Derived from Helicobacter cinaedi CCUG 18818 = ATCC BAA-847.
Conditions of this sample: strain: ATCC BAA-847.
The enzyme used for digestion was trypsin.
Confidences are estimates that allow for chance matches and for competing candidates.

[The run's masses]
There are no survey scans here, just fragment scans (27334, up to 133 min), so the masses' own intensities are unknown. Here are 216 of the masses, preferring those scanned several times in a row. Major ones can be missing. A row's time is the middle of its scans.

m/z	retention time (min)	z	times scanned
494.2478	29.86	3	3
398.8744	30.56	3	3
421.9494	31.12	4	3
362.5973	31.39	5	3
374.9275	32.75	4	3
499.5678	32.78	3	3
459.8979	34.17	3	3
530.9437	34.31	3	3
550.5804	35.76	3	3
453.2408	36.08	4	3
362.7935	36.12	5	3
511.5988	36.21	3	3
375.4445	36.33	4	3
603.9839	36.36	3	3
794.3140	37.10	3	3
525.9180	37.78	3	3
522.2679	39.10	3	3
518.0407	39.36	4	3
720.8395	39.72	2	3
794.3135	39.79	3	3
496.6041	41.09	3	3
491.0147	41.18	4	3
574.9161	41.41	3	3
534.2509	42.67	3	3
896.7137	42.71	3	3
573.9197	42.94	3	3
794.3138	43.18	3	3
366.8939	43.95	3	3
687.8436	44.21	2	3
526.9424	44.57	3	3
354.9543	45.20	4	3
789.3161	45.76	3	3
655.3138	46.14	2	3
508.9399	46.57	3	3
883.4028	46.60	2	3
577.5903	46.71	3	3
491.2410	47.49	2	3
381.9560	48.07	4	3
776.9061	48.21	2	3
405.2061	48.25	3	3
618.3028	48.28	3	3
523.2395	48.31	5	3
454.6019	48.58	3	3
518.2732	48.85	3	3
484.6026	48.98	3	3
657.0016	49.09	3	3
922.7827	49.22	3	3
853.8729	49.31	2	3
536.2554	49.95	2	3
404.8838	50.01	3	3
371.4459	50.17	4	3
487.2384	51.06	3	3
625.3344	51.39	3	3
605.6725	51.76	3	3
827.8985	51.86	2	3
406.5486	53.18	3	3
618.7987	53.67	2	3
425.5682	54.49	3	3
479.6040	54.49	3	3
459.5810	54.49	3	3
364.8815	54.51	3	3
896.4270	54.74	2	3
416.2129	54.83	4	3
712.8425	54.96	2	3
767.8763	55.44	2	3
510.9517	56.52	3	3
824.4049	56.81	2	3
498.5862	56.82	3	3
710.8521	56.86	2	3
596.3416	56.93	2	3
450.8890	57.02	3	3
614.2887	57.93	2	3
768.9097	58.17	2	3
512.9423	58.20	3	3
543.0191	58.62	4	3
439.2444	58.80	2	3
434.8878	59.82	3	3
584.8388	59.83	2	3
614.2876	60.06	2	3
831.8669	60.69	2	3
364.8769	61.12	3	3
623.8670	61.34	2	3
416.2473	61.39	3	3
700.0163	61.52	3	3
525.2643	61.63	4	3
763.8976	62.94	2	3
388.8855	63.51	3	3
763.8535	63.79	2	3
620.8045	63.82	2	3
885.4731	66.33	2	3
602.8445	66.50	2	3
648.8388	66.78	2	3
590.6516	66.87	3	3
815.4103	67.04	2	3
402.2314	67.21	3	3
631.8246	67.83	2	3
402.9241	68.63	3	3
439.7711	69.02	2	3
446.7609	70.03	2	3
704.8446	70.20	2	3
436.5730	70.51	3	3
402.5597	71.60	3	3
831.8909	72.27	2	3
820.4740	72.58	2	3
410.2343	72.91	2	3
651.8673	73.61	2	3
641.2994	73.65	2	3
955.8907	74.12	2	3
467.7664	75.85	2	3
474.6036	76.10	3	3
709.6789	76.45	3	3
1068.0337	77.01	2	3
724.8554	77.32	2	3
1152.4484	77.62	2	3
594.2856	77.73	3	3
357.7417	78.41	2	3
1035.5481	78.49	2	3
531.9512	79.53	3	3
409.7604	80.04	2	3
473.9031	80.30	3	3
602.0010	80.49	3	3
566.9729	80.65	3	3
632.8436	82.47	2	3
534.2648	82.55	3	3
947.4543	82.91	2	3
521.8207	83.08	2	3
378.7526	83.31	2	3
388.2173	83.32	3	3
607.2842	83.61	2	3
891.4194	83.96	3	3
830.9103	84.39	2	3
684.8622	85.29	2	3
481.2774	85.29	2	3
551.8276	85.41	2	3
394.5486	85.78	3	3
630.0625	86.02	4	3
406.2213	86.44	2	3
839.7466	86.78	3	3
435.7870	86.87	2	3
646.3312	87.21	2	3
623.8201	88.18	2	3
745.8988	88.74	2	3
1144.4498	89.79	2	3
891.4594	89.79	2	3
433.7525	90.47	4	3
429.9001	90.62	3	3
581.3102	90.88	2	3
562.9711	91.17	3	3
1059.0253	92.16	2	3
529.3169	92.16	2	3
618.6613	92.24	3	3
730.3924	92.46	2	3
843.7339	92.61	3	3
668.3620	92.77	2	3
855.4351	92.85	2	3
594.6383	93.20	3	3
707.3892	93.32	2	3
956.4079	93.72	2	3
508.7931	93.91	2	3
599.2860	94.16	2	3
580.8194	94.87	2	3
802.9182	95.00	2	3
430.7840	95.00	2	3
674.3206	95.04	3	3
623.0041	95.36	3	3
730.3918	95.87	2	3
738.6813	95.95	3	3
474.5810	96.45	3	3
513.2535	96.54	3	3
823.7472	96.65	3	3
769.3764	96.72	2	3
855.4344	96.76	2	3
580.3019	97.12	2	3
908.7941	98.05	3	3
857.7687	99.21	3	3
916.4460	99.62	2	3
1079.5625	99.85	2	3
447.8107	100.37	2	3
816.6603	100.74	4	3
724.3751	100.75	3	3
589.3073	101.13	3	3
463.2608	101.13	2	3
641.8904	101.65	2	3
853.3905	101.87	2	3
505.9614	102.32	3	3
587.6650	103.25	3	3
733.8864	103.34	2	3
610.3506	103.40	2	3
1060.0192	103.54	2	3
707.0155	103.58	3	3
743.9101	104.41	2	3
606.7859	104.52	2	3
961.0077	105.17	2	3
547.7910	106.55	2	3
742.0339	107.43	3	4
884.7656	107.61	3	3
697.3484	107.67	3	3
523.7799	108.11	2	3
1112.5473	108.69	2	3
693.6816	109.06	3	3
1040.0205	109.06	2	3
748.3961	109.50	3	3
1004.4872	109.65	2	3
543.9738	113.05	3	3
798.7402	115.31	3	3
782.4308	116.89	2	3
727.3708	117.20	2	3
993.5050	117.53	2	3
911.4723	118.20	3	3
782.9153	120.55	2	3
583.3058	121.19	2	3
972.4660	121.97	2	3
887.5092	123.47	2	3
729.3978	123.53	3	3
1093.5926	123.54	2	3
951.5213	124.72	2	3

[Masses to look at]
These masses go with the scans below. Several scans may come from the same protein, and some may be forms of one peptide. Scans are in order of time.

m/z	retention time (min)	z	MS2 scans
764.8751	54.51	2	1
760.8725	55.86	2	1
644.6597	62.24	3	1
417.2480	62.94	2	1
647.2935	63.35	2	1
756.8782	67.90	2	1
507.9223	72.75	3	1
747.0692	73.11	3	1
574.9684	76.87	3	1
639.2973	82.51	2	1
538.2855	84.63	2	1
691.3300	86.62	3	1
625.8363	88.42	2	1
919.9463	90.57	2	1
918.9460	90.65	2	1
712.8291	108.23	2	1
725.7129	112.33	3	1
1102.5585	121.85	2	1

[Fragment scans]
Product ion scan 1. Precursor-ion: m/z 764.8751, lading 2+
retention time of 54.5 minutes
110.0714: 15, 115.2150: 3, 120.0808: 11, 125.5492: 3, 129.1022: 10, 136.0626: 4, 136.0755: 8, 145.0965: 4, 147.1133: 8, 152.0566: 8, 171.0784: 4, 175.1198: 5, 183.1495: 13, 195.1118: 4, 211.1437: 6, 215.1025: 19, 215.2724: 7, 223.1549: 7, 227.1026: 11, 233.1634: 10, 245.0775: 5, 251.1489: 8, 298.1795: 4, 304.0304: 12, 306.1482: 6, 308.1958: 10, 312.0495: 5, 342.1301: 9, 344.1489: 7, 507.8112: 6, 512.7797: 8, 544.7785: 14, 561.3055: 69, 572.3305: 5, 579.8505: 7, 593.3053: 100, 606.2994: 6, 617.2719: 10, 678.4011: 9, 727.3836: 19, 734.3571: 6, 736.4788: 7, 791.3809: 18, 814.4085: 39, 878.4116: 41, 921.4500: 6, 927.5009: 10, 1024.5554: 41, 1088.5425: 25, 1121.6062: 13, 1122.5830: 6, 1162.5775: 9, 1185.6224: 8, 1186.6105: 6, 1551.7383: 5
Match: VDEPPISGGAGQVM[Oxidation]R (almost certain)
Fragment assignments:
m/z 175.12: y1
m/z 215.10: b2
m/z 308.20: internal PPI
m/z 342.13: internal DEP
m/z 344.15: b3
m/z 512.78: y11-64^2
m/z 544.78: y11^2
m/z 561.31: y12-64^2
m/z 593.31: y12^2
m/z 606.30: y5
m/z 727.38: y8-64
m/z 734.36: y7
m/z 791.38: y8
m/z 878.41: y9
m/z 927.50: y10-64
m/z 1024.56: y11-64
m/z 1088.54: y11
m/z 1121.61: y12-64
m/z 1185.62: y12

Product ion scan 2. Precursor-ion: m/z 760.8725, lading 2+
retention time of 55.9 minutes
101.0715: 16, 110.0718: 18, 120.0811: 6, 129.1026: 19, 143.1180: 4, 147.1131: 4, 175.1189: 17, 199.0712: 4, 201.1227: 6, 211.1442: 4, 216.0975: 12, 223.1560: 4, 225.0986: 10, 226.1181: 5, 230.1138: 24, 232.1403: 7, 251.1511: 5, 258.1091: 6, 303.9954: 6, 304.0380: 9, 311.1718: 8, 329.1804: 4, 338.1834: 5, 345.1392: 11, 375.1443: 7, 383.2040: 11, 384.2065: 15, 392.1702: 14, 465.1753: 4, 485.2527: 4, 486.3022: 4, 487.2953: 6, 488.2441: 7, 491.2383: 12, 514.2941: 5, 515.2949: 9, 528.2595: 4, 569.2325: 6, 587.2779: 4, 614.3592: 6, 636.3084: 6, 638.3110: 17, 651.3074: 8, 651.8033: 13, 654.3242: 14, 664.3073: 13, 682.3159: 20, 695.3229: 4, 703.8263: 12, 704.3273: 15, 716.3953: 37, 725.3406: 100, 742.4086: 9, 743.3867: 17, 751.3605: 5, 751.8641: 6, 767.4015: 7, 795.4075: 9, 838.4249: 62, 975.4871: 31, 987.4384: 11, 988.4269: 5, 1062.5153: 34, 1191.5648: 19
Match: LSQESHISFVC[Carbamidomethyl]GR at M+1 (almost certain)
Fragment assignments:
m/z 101.07: Imm-Q
m/z 110.07: Imm-H
m/z 120.08: Imm-F
m/z 175.12: y1
m/z 201.12: b2
m/z 216.10: internal SQ
m/z 223.16: internal HI-28
m/z 225.10: internal SH
m/z 230.11: internal QE-28
m/z 232.14: y2
m/z 251.15: internal HI
m/z 258.11: internal QE
m/z 311.17: b3-18
m/z 329.18: b3
m/z 338.18: internal SHI
m/z 345.14: internal SQE
m/z 375.14: y3-17
m/z 392.17: y3
m/z 485.25: internal HISF
m/z 488.24: y8^2
m/z 491.24: y4
m/z 587.28: y10-18^2
m/z 638.31: y5
m/z 651.31: y11-18^2
m/z 651.80: y11-17^2
m/z 654.32: a6
m/z 664.31: b6-18
m/z 682.32: b6
m/z 695.32: y12-17^2
m/z 703.83: y12^2
m/z 704.33: y12^2+i
m/z 725.34: y6
m/z 751.36: parent-18^2
m/z 751.86: parent-17^2
m/z 767.40: a7
m/z 795.41: b7
m/z 838.42: y7
m/z 975.49: y8
m/z 1062.52: y9
m/z 1191.56: y10

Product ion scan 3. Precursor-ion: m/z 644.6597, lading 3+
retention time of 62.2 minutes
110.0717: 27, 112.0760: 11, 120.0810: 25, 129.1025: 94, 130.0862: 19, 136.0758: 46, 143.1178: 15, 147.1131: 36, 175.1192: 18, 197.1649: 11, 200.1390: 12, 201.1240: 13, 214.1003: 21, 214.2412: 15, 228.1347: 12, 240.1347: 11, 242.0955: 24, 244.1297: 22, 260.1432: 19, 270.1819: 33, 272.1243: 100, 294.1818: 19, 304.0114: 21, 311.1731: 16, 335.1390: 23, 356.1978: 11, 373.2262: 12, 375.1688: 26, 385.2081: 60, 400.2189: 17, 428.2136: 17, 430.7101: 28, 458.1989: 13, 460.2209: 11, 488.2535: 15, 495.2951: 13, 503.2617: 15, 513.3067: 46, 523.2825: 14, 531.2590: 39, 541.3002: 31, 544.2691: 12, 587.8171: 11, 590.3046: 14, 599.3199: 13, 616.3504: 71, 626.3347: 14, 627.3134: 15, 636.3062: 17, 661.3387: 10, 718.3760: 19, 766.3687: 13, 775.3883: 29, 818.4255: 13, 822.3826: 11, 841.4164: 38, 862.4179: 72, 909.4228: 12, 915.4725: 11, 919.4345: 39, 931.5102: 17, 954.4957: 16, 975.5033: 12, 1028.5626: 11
Match: YQKVDEPPISGGAGQVMR (highly likely)
Fragment assignments:
m/z 136.08: Imm-Y
m/z 175.12: y1
m/z 430.71: b7^2
m/z 488.25: y10^2
m/z 590.30: y5
m/z 627.31: b12-18^2
m/z 636.31: b12^2
m/z 661.34: y6
m/z 718.38: y7
m/z 775.39: y8
m/z 862.42: y9
m/z 975.50: y10

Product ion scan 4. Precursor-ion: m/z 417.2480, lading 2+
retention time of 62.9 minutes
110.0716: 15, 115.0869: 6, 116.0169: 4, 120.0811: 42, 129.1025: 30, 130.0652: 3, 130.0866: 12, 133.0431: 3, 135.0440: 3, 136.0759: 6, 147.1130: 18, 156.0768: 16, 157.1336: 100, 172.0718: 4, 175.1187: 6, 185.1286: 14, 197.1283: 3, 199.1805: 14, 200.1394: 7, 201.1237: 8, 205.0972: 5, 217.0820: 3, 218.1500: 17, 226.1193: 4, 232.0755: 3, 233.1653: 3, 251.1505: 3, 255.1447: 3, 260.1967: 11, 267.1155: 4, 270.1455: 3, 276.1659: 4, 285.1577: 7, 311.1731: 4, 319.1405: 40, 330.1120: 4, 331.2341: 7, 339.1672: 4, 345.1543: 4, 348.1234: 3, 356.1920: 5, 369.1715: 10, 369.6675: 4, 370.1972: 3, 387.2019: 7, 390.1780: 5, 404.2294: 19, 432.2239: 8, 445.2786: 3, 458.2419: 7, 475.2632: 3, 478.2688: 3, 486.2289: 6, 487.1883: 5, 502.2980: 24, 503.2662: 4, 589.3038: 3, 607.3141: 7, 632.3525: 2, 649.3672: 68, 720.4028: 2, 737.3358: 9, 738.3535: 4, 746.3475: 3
Match: LAIC[Carbamidomethyl]KTK (less likely) / IAKITC[Carbamidomethyl]K (less likely) / IQNLFAK (less likely)
The fragments do not clearly separate these candidates.
Fragment assignments (best match):
m/z 129.10: y1-18
m/z 130.09: y1-17
m/z 133.04: Imm-C(cam)
m/z 147.11: y1
m/z 157.13: a2
m/z 185.13: b2
m/z 285.16: b5-17^2
m/z 390.18: internal C[Carbamidomethyl]KT
m/z 458.24: b4
m/z 503.27: internal IC[Carbamidomethyl]KT
m/z 632.35: y5-17
m/z 649.37: y5
m/z 720.40: y6

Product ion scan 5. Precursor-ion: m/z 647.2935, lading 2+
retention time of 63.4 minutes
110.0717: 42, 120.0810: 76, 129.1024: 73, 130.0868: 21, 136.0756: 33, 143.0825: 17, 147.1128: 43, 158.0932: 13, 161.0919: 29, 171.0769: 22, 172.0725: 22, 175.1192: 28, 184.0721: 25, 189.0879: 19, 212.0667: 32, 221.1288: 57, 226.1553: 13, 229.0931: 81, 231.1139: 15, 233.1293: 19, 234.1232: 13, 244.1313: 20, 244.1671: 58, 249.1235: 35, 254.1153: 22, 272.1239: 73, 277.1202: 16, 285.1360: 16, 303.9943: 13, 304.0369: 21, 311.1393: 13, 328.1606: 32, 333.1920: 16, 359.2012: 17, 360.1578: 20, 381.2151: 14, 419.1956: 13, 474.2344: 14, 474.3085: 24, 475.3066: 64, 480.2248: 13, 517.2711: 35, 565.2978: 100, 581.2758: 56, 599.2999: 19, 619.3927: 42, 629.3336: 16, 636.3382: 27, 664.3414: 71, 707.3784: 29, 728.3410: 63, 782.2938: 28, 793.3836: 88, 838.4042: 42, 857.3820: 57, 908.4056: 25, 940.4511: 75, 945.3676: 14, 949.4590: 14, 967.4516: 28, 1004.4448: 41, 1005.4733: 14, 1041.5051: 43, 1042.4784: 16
Match: TSTFEFTM[Oxidation]GTR (almost certain)
Fragment assignments:
m/z 120.08: Imm-F
m/z 158.09: y1-17
m/z 161.09: a2
m/z 171.08: b2-18
m/z 175.12: y1
m/z 189.09: b2
m/z 272.12: b3-18
m/z 333.19: y3
m/z 419.20: b4-18
m/z 480.22: y4
m/z 517.27: y5-64
m/z 581.28: y5
m/z 664.34: y6-64
m/z 728.34: y6
m/z 793.38: y7-64
m/z 857.38: y7
m/z 940.45: y8-64
m/z 1004.44: y8
m/z 1041.51: y9-64

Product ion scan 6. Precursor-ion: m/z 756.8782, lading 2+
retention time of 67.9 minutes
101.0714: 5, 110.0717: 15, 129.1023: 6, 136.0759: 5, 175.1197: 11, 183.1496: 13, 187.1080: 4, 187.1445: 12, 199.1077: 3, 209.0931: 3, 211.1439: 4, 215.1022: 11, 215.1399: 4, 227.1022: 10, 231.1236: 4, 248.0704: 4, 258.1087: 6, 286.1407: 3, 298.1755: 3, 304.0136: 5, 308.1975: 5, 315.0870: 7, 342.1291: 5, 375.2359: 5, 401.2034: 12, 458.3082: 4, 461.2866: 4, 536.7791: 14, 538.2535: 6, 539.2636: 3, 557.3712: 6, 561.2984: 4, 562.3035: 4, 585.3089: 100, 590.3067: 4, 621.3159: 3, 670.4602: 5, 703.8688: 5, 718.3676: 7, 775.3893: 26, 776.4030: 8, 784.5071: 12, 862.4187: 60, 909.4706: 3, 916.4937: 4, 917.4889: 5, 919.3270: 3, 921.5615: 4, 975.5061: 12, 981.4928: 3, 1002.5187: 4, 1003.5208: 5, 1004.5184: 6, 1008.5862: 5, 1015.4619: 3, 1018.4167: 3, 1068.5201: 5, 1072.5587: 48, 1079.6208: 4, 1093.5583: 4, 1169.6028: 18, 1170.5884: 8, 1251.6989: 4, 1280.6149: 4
Relative to scan 1, the neutral mass is about 15.99 Da lighter. The peaks in common include that scan's b2 and y1. Moved by the same mass: scan 1's y5 to 590.31, y7 to 718.37, y8 to 775.39, y9 to 862.42, y11 to 1072.56.
Match: VDEPPISGGAGQVMR (almost certain)
Fragment assignments:
m/z 101.07: Imm-Q
m/z 175.12: y1
m/z 183.15: internal PI-28
m/z 187.11: a2
m/z 199.11: internal EP-28
m/z 209.09: internal EP-18
m/z 211.14: internal PI
m/z 215.10: b2
m/z 227.10: internal EP
m/z 298.18: internal PIS
m/z 308.20: internal PPI
m/z 342.13: internal DEP
m/z 536.78: y11^2
m/z 538.25: b5
m/z 585.31: y12^2
m/z 590.31: y5
m/z 718.37: y7
m/z 775.39: y8
m/z 862.42: y9
m/z 975.51: y10
m/z 1072.56: y11
m/z 1169.60: y12

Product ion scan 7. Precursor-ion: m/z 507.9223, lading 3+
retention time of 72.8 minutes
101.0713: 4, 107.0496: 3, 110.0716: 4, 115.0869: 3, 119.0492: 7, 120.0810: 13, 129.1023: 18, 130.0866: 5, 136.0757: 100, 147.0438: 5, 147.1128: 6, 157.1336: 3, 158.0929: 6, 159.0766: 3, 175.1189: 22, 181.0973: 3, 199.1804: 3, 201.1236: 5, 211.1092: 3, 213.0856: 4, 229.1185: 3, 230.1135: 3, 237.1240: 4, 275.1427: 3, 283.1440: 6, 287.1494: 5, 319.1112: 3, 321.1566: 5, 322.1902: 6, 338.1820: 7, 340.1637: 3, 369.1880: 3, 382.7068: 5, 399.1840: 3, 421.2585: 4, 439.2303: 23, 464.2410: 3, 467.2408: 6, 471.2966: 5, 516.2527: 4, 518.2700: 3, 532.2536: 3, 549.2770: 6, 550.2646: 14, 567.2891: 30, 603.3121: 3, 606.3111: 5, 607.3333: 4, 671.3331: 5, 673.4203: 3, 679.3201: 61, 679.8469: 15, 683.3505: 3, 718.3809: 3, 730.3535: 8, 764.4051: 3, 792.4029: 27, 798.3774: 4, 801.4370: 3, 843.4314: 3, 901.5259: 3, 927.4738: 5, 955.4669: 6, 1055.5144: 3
Match: YFRPDLYQTYR (almost certain)
Fragment assignments:
m/z 101.07: Imm-Q
m/z 120.08: Imm-F
m/z 136.08: Imm-Y
m/z 158.09: y1-17
m/z 175.12: y1
m/z 201.12: internal DL-28
m/z 213.09: internal PD
m/z 229.12: internal DL
m/z 230.11: internal QT
m/z 275.14: y4-18^2
m/z 283.14: a2
m/z 321.16: y2-17
m/z 338.18: y2
m/z 340.16: b5^2
m/z 369.19: internal RPD
m/z 439.23: y3
m/z 467.24: b3
m/z 516.25: internal FRPD
m/z 549.28: y4-18
m/z 550.26: y4-17
m/z 567.29: y4
m/z 606.31: y9^2
m/z 671.33: y10-17^2
m/z 679.32: b5
m/z 679.85: y10^2
m/z 730.35: y5
m/z 764.41: a6
m/z 792.40: b6
m/z 843.43: y6
m/z 927.47: a7
m/z 955.47: b7
m/z 1055.51: y8

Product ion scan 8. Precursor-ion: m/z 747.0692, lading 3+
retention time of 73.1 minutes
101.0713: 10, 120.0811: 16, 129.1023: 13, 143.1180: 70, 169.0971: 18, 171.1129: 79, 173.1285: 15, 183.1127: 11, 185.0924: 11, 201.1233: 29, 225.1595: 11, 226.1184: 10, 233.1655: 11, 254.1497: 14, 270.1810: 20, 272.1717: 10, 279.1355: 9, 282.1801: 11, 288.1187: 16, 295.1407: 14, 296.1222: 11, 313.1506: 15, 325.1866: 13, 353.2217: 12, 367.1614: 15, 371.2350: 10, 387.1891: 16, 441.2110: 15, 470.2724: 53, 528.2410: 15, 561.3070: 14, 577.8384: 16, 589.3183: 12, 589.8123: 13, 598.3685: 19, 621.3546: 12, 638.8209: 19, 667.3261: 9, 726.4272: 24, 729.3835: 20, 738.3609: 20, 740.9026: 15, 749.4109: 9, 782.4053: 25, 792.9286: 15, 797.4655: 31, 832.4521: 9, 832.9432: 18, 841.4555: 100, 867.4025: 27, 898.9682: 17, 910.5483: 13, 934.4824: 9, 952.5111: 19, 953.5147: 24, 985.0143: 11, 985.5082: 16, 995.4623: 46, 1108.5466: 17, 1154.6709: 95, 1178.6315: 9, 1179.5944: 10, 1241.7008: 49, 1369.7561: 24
Match: AVVTADPSQQSPFLAQKPTPR at M+1 (almost certain)
Fragment assignments:
m/z 101.07: Imm-Q
m/z 120.08: Imm-F
m/z 143.12: a2
m/z 171.11: b2
m/z 173.13: internal VT-28
m/z 183.11: internal VT-18
m/z 185.09: internal PS
m/z 201.12: internal VT
m/z 270.18: b3
m/z 272.17: y2
m/z 288.12: internal TAD
m/z 295.14: internal PSQ-18
m/z 313.15: internal PSQ
m/z 353.22: b4-18
m/z 387.19: internal VTAD
m/z 441.21: internal PSQQ
m/z 470.27: y4
m/z 528.24: internal PSQQS
m/z 577.84: y10^2
m/z 598.37: y5
m/z 621.35: y11^2
m/z 726.43: y6
m/z 740.90: y13-17^2
m/z 749.41: y13^2
m/z 792.93: y14^2
m/z 797.47: y7
m/z 832.45: y15-18^2
m/z 832.94: y15-17^2
m/z 841.46: y15^2
m/z 898.97: y16^2
m/z 910.55: y8
m/z 934.48: y17^2
m/z 985.01: y18^2
m/z 985.51: y18^2+i
m/z 1154.67: y10
m/z 1241.70: y11
m/z 1369.76: y12

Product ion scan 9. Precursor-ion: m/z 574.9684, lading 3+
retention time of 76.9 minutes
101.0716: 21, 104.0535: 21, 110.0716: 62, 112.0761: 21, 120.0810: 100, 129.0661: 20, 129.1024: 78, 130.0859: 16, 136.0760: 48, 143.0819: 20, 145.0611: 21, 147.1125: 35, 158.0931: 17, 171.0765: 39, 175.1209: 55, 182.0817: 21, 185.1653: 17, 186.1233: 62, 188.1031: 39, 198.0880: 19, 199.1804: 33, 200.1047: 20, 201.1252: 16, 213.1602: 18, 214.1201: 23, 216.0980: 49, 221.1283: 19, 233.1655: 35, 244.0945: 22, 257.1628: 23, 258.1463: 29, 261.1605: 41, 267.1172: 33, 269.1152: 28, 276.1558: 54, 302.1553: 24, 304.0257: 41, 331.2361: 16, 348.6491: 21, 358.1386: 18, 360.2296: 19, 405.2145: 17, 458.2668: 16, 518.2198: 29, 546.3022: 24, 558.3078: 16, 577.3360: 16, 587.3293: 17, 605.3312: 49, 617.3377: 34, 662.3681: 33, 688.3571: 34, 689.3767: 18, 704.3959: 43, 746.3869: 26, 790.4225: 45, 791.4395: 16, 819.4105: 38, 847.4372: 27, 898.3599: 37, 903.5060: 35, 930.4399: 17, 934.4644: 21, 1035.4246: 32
Match: KESLFVAQMNENLAK at M+1 (highly likely)
Fragment assignments:
m/z 101.07: Imm-Q
m/z 104.05: Imm-M
m/z 120.08: Imm-F
m/z 129.10: y1-18
m/z 130.09: y1-17
m/z 147.11: y1
m/z 201.13: y2-17
m/z 258.15: b2
m/z 331.24: y3
m/z 358.14: internal NEN
m/z 360.23: internal LFV
m/z 458.27: b4
m/z 577.34: a5
m/z 587.33: b5-18
m/z 605.33: b5
m/z 688.36: y6
m/z 689.38: y12^2
m/z 704.40: b6
m/z 819.41: y7
m/z 903.51: b8
m/z 930.44: y8-17

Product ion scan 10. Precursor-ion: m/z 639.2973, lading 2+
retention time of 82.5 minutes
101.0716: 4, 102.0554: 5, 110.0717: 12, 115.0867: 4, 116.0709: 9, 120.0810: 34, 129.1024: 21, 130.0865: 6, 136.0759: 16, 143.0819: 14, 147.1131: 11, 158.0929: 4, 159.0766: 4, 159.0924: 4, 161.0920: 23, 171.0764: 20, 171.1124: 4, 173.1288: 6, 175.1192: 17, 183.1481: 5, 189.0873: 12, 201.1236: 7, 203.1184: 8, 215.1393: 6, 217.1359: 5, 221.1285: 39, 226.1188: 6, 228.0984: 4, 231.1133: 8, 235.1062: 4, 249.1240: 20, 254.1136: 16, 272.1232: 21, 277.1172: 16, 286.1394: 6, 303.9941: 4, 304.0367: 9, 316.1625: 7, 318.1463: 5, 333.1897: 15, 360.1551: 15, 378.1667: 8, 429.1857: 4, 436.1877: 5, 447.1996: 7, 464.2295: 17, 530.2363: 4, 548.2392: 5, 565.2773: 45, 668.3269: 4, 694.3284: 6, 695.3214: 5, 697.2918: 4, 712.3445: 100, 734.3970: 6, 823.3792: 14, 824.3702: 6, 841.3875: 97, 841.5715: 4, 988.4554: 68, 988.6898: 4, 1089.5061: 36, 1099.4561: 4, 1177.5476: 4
Against scan 5, this peptide measures about 15.99 Da lighter. Recurring here: that scan's b2, y1 and y3. Moved by the same mass: that scan's y4 to 464.23, y5 to 565.28, y6 to 712.34, y7 to 841.39, y8 to 988.46.
Match: TSTFEFTMGTR (almost certain)
Fragment assignments:
m/z 102.06: Imm-E
m/z 120.08: Imm-F
m/z 158.09: y1-17
m/z 159.08: internal GT
m/z 161.09: a2
m/z 171.08: b2-18
m/z 175.12: y1
m/z 189.09: b2
m/z 221.13: internal TF-28
m/z 231.11: internal TF-18
m/z 249.12: internal TF
m/z 272.12: b3-18
m/z 277.12: internal FE
m/z 316.16: y3-17
m/z 333.19: y3
m/z 360.16: internal TFE-18
m/z 378.17: internal TFE
m/z 447.20: y4-17
m/z 464.23: y4
m/z 548.24: b5-18
m/z 565.28: y5
m/z 694.33: y6-18
m/z 695.32: y6-17
m/z 712.34: y6
m/z 823.38: y7-18
m/z 824.37: y7-17
m/z 841.39: y7
m/z 988.46: y8
m/z 1089.51: y9

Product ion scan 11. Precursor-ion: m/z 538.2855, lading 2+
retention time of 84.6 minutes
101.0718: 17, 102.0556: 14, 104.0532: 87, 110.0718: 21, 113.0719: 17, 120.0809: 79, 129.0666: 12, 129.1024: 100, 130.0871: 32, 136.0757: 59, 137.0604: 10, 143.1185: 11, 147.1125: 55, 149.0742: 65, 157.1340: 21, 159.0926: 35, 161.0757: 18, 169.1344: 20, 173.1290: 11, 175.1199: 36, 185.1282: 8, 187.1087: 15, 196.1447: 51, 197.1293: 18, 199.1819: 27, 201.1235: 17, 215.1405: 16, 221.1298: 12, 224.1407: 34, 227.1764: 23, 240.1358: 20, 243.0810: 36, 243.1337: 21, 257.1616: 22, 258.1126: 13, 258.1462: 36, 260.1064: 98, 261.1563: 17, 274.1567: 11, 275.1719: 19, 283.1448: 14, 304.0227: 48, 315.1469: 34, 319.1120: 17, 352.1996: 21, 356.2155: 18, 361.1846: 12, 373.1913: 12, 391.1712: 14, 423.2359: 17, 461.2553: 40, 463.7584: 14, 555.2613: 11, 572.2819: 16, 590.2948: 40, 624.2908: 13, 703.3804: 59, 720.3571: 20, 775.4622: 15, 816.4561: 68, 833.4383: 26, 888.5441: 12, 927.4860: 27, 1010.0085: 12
Match: MQILEWQK (almost certain)
Fragment assignments:
m/z 101.07: Imm-Q
m/z 102.06: Imm-E
m/z 104.05: Imm-M
m/z 129.10: y1-18
m/z 130.09: y1-17
m/z 147.11: y1
m/z 159.09: Imm-W
m/z 243.08: b2-17
m/z 257.16: y2-18
m/z 258.15: y2-17
m/z 260.11: b2
m/z 275.17: y2
m/z 373.19: b3
m/z 461.26: y3
m/z 463.76: y7-18^2
m/z 572.28: y4-18
m/z 590.29: y4
m/z 703.38: y5
m/z 816.46: y6
m/z 927.49: y7-17

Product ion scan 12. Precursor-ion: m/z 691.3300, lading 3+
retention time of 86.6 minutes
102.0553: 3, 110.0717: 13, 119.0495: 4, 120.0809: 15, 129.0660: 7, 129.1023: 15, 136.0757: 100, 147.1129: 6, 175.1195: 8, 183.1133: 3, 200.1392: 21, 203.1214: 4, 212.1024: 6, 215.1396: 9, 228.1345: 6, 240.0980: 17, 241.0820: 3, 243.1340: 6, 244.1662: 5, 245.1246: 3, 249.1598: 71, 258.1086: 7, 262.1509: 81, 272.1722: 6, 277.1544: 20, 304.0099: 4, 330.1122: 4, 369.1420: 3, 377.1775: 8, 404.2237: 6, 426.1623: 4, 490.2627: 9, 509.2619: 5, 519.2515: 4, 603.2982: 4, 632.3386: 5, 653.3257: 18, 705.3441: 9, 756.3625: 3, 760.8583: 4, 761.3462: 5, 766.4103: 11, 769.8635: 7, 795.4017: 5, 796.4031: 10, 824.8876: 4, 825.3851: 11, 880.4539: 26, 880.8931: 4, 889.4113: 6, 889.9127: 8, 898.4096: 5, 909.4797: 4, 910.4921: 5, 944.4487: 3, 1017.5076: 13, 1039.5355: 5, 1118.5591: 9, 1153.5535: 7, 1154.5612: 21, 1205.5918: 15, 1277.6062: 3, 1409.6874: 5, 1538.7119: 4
Match: YLEQEGFSTHNLYLDSR (almost certain)
Fragment assignments:
m/z 102.06: Imm-E
m/z 110.07: Imm-H
m/z 120.08: Imm-F
m/z 136.08: Imm-Y
m/z 175.12: y1
m/z 200.14: internal NL-28
m/z 215.14: internal LE-28
m/z 228.13: internal NL
m/z 240.10: internal EQ-18
m/z 243.13: internal LE
m/z 245.12: y2-17
m/z 249.16: a2
m/z 258.11: internal EQ
m/z 262.15: y2
m/z 277.15: b2
m/z 377.18: y3
m/z 490.26: y4
m/z 509.26: y8^2
m/z 603.30: y10^2
m/z 653.33: y5
m/z 705.34: y12^2
m/z 760.86: y13-18^2
m/z 761.35: y13-17^2
m/z 766.41: y6
m/z 769.86: y13^2
m/z 824.89: y14-18^2
m/z 825.39: y14-17^2
m/z 880.45: y7
m/z 889.41: y15-18^2
m/z 889.91: y15-18^2+i
m/z 898.41: y15^2
m/z 1017.51: y8
m/z 1118.56: y9
m/z 1205.59: y10
m/z 1409.69: y12
m/z 1538.71: y13

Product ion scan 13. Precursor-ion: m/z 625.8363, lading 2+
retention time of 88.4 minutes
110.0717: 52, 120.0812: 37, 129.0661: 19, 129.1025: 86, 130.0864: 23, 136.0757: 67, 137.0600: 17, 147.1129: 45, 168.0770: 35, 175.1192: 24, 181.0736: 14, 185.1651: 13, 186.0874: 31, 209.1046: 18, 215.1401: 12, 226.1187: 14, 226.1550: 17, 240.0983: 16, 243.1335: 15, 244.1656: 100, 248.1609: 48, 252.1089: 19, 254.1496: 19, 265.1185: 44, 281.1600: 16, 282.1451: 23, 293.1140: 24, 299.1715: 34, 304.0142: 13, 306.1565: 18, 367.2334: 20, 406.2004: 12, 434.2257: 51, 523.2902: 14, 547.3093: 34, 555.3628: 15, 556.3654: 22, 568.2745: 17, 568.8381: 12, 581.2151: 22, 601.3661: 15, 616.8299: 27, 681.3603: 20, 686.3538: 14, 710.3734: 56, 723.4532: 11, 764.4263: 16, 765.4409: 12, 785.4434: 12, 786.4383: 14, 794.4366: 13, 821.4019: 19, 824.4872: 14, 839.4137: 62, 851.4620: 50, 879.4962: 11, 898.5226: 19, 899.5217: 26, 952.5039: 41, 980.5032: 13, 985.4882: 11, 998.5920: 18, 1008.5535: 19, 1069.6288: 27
Match: QGIIEYLGETK (almost certain)
Fragment assignments:
m/z 129.10: y1-18
m/z 130.09: y1-17
m/z 136.08: Imm-Y
m/z 147.11: y1
m/z 168.08: b2-18
m/z 186.09: b2
m/z 248.16: y2
m/z 281.16: b3-18
m/z 282.15: b3-17
m/z 299.17: b3
m/z 406.20: internal IEY
m/z 434.23: y4
m/z 523.29: b5-18
m/z 547.31: y5
m/z 616.83: parent-18^2
m/z 686.35: b6-18
m/z 710.37: y6
m/z 821.40: y7-18
m/z 839.41: y7
m/z 952.50: y8

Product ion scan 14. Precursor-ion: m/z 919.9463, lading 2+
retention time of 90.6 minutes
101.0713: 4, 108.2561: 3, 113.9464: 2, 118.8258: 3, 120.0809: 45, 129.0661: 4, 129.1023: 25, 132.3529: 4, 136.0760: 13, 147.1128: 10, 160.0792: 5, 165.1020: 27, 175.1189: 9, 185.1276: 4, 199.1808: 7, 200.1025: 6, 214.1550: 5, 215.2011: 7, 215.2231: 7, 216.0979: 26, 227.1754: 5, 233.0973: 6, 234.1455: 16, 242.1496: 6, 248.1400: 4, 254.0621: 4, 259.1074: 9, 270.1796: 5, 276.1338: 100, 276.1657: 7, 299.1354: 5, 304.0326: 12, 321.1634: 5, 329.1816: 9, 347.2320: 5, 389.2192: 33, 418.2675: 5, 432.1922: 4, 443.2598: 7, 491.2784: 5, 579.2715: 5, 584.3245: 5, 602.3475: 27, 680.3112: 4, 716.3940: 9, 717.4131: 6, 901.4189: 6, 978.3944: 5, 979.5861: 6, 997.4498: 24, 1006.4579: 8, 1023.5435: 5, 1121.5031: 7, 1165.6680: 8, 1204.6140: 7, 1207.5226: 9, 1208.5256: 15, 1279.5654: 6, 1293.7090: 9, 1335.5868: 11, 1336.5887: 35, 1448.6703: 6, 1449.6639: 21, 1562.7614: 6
Match: FQLLGASDC[Carbamidomethyl]ENPSAISK at M+2 (highly likely) / FQLLGASDC[Carbamidomethyl]EN[Deamidated]PSAISK at M+1 (less likely)
A deamidated peptide is hard to tell from a heavier isotope of the unmodified one.
Fragment assignments (best match):
m/z 101.07: Imm-Q
m/z 120.08: Imm-F
m/z 129.07: internal GA
m/z 129.10: y1-18
m/z 147.11: y1
m/z 185.13: internal AI
m/z 199.18: internal LL-28
m/z 214.16: internal QL-28
m/z 216.10: internal GAS
m/z 227.18: internal LL
m/z 234.15: y2
m/z 242.15: internal QL
m/z 248.14: a2
m/z 259.11: b2-17
m/z 276.13: b2
m/z 299.14: internal NPS
m/z 329.18: internal LGAS
m/z 347.23: y3
m/z 389.22: b3
m/z 418.27: y4
m/z 602.35: y6
m/z 716.39: y7
m/z 1121.50: b10
m/z 1207.52: y11
m/z 1208.53: y11+i
m/z 1335.59: y13
m/z 1336.59: y13+i
m/z 1448.67: y14
m/z 1449.66: y14+i

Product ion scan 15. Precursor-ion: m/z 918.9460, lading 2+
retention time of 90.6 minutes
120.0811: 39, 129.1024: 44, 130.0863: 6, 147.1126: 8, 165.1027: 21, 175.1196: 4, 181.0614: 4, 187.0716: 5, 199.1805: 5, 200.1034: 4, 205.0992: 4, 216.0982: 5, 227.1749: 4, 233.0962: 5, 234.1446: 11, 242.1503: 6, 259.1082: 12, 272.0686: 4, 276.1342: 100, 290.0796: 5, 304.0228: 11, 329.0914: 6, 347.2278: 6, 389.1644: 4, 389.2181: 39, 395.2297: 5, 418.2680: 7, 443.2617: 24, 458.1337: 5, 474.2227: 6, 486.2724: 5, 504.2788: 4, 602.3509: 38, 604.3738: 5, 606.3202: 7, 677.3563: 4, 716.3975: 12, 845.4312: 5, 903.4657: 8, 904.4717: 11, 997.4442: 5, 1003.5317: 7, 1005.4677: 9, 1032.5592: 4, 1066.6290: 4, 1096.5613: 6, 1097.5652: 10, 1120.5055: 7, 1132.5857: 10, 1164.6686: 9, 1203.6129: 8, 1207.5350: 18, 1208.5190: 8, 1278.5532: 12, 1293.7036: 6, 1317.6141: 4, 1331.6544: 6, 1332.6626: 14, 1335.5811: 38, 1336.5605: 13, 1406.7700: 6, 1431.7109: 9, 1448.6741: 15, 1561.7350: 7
Match: FQLLGASDC[Carbamidomethyl]ENPSAISK (almost certain)
Fragment assignments:
m/z 120.08: Imm-F
m/z 129.10: y1-18
m/z 130.09: y1-17
m/z 147.11: y1
m/z 199.18: internal LL-28
m/z 216.10: internal GAS
m/z 227.17: internal LL
m/z 234.14: y2
m/z 242.15: internal QL
m/z 259.11: b2-17
m/z 272.07: internal C[Carbamidomethyl]E-18
m/z 276.13: b2
m/z 290.08: internal C[Carbamidomethyl]E
m/z 347.23: y3
m/z 389.22: b3
m/z 418.27: y4
m/z 602.35: y6
m/z 716.40: y7
m/z 845.43: y8
m/z 1005.47: y9
m/z 1120.51: y10
m/z 1207.54: y11
m/z 1278.55: y12
m/z 1335.58: y13
m/z 1448.67: y14
m/z 1561.74: y15

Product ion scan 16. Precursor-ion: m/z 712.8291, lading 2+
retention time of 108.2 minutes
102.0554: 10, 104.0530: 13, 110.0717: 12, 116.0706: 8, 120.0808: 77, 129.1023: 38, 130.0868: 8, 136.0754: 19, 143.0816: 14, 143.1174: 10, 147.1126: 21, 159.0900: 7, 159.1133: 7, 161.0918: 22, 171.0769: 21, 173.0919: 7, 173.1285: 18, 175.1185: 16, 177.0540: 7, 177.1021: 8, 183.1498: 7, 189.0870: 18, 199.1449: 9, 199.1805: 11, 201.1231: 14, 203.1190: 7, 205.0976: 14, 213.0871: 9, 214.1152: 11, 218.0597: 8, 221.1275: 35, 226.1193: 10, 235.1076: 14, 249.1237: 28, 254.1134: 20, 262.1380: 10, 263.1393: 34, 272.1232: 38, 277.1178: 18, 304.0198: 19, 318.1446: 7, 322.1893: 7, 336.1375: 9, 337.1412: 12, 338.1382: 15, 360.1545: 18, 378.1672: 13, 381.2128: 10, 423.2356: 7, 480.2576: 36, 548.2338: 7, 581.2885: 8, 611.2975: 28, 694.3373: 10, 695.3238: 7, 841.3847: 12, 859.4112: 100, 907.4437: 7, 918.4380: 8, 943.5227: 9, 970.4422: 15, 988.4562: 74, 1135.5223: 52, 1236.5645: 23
Against scan 10, this peptide measures about 147.06 Da heavier. The peaks in common include scan 10's b2. Shifted by that mass: that scan's y1 to 322.19 (y2 here), y3 to 480.26 (y4 here), y4 to 611.30 (y5 here), y6 to 859.41 (y7 here), y7 to 988.46 (y8 here).
Match: TSTFEFTMGTRF (almost certain)
Fragment assignments:
m/z 102.06: Imm-E
m/z 104.05: Imm-M
m/z 120.08: Imm-F
m/z 161.09: a2
m/z 171.08: b2-18
m/z 189.09: b2
m/z 221.13: internal TF-28
m/z 249.12: internal TF
m/z 262.14: a3
m/z 272.12: b3-18
m/z 277.12: internal FE
m/z 322.19: y2
m/z 360.15: internal TFE-18
m/z 378.17: internal TFE
m/z 423.24: y3
m/z 480.26: y4
m/z 548.23: b5-18
m/z 611.30: y5
m/z 694.34: y6-18
m/z 695.32: y6-17
m/z 859.41: y7
m/z 970.44: y8-18
m/z 988.46: y8
m/z 1135.52: y9
m/z 1236.56: y10

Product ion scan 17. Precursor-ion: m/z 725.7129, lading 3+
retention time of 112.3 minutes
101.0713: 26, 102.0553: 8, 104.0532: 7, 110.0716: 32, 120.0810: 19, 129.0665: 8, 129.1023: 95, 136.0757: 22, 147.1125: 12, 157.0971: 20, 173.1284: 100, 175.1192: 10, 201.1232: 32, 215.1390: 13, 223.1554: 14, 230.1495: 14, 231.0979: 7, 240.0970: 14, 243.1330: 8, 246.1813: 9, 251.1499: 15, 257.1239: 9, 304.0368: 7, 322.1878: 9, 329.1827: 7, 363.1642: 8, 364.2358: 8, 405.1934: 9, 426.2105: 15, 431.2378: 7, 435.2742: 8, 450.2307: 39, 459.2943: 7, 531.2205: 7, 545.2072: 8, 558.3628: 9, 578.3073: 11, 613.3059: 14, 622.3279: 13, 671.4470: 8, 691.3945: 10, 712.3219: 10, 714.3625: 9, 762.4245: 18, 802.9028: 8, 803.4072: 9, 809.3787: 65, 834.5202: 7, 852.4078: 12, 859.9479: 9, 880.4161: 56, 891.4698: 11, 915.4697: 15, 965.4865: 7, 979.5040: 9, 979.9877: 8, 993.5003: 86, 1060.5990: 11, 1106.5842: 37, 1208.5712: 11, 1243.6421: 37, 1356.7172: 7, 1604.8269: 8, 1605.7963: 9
Match: SLQQSGFAIHIIAPFDSSTR (almost certain)
Fragment assignments:
m/z 101.07: Imm-Q
m/z 110.07: Imm-H
m/z 120.08: Imm-F
m/z 173.13: a2
m/z 175.12: y1
m/z 201.12: b2
m/z 223.16: internal IH-28
m/z 251.15: internal IH
m/z 257.12: internal QQ
m/z 322.19: internal AIH
m/z 329.18: b3
m/z 363.16: internal SGFA
m/z 364.24: internal IHI
m/z 405.19: y7^2
m/z 435.27: internal AIHI
m/z 450.23: y4
m/z 622.33: y11^2
m/z 712.32: y6
m/z 809.38: y7
m/z 859.95: y16^2
m/z 880.42: y8
m/z 993.50: y9
m/z 1106.58: y10
m/z 1243.64: y11
m/z 1356.72: y12

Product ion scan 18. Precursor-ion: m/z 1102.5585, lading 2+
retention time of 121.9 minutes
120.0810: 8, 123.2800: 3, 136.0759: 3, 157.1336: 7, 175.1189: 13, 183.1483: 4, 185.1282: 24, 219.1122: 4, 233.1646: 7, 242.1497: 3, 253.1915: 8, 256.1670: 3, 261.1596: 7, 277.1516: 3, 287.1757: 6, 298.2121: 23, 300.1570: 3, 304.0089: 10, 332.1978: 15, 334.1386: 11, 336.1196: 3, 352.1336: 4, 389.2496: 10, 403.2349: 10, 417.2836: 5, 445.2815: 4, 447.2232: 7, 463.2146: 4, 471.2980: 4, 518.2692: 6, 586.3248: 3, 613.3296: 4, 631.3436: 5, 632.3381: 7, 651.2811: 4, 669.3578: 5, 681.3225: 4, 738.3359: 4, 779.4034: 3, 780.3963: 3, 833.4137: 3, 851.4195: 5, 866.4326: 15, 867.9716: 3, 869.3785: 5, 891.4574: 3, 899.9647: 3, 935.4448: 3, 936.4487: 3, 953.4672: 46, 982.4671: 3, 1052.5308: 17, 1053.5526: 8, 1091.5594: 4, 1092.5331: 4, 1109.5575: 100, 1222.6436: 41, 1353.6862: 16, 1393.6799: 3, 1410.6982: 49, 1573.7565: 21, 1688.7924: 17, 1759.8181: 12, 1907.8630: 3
Match: LALFADYGMIGVSSFNETIR (almost certain)
Fragment assignments:
m/z 120.08: Imm-F
m/z 136.08: Imm-Y
m/z 157.13: a2
m/z 175.12: y1
m/z 185.13: b2
m/z 219.11: internal FA
m/z 233.16: internal LF-28
m/z 261.16: internal LF
m/z 298.21: b3
m/z 332.20: internal ALF
m/z 334.14: internal FAD
m/z 336.12: internal DYG
m/z 352.13: internal YGM
m/z 389.25: y3
m/z 403.23: internal ALFA
m/z 417.28: a4
m/z 445.28: b4
m/z 447.22: internal LFAD
m/z 613.33: b6-18
m/z 631.34: b6
m/z 632.34: y5
m/z 779.40: y6
m/z 833.41: b8-18
m/z 851.42: b8
m/z 866.43: y7
m/z 935.44: y8-18
m/z 936.45: y8-17
m/z 953.47: y8
m/z 982.47: b9
m/z 1052.53: y9
m/z 1091.56: y10-18
m/z 1092.53: y10-17
m/z 1109.56: y10
m/z 1222.64: y11
m/z 1353.69: y12
m/z 1393.68: y13-17
m/z 1410.70: y13
m/z 1573.76: y14
m/z 1688.79: y15
m/z 1759.82: y16

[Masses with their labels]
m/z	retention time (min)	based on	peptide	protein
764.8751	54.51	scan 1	VDEPPISGGAGQVM[Oxidation]R	trmD
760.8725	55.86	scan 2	LSQESHISFVC[Carbamidomethyl]GR at M+1	trmD
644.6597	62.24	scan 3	YQKVDEPPISGGAGQVMR	trmD
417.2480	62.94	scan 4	LAIC[Carbamidomethyl]KTK (only a guess)	trmD, if the peptide is right
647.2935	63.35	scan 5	TSTFEFTM[Oxidation]GTR	yaeT
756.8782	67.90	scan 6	VDEPPISGGAGQVMR	trmD
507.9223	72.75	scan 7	YFRPDLYQTYR	trmD
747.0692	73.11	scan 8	AVVTADPSQQSPFLAQKPTPR at M+1	Glycosyltransferase subfamily 4-like N-terminal domain-containing protein (A0ABN0BCM2)
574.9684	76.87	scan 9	KESLFVAQMNENLAK at M+1	pheS
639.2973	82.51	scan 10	TSTFEFTMGTR	yaeT
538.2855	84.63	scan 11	MQILEWQK	Glycosyltransferase subfamily 4-like N-terminal domain-containing protein (A0ABN0BCM2)
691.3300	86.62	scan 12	YLEQEGFSTHNLYLDSR	Glycosyltransferase subfamily 4-like N-terminal domain-containing protein (A0ABN0BCM2)
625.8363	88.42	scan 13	QGIIEYLGETK	Glycosyltransferase subfamily 4-like N-terminal domain-containing protein (A0ABN0BCM2)
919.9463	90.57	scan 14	FQLLGASDC[Carbamidomethyl]ENPSAISK at M+2	Glycosyltransferase subfamily 4-like N-terminal domain-containing protein (A0ABN0BCM2)
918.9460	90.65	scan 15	FQLLGASDC[Carbamidomethyl]ENPSAISK	Glycosyltransferase subfamily 4-like N-terminal domain-containing protein (A0ABN0BCM2)
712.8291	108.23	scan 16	TSTFEFTMGTRF	yaeT
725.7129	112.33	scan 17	SLQQSGFAIHIIAPFDSSTR	Glycosyltransferase subfamily 4-like N-terminal domain-containing protein (A0ABN0BCM2)
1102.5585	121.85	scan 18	LALFADYGMIGVSSFNETIR	yaeT

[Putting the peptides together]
- Scans 1, 2, 3, 6 and 7: 4 peptides of tRNA (guanine-N(1)-)-methyltransferase (trmD, A0AAI8MM30). These scans cover residues 46-63, 97-109 and 221-231 of its 255 residues. Scan 4 may belong here too.
- Scans 5, 10, 16 and 18: 3 peptides of Outer membrane protein assembly factor BamA (yaeT, A0AAI8MKR9). These scans cover residues 683-702 and 734-745 of its 745 residues.
- Scans 8, 11, 12, 13, 14, 15 and 17: 6 peptides of Glycosyltransferase subfamily 4-like N-terminal domain-containing protein (HCCG_01869, A0ABN0BCM2). These scans cover residues 68-88, 109-145 and 342-377 of its 390 residues.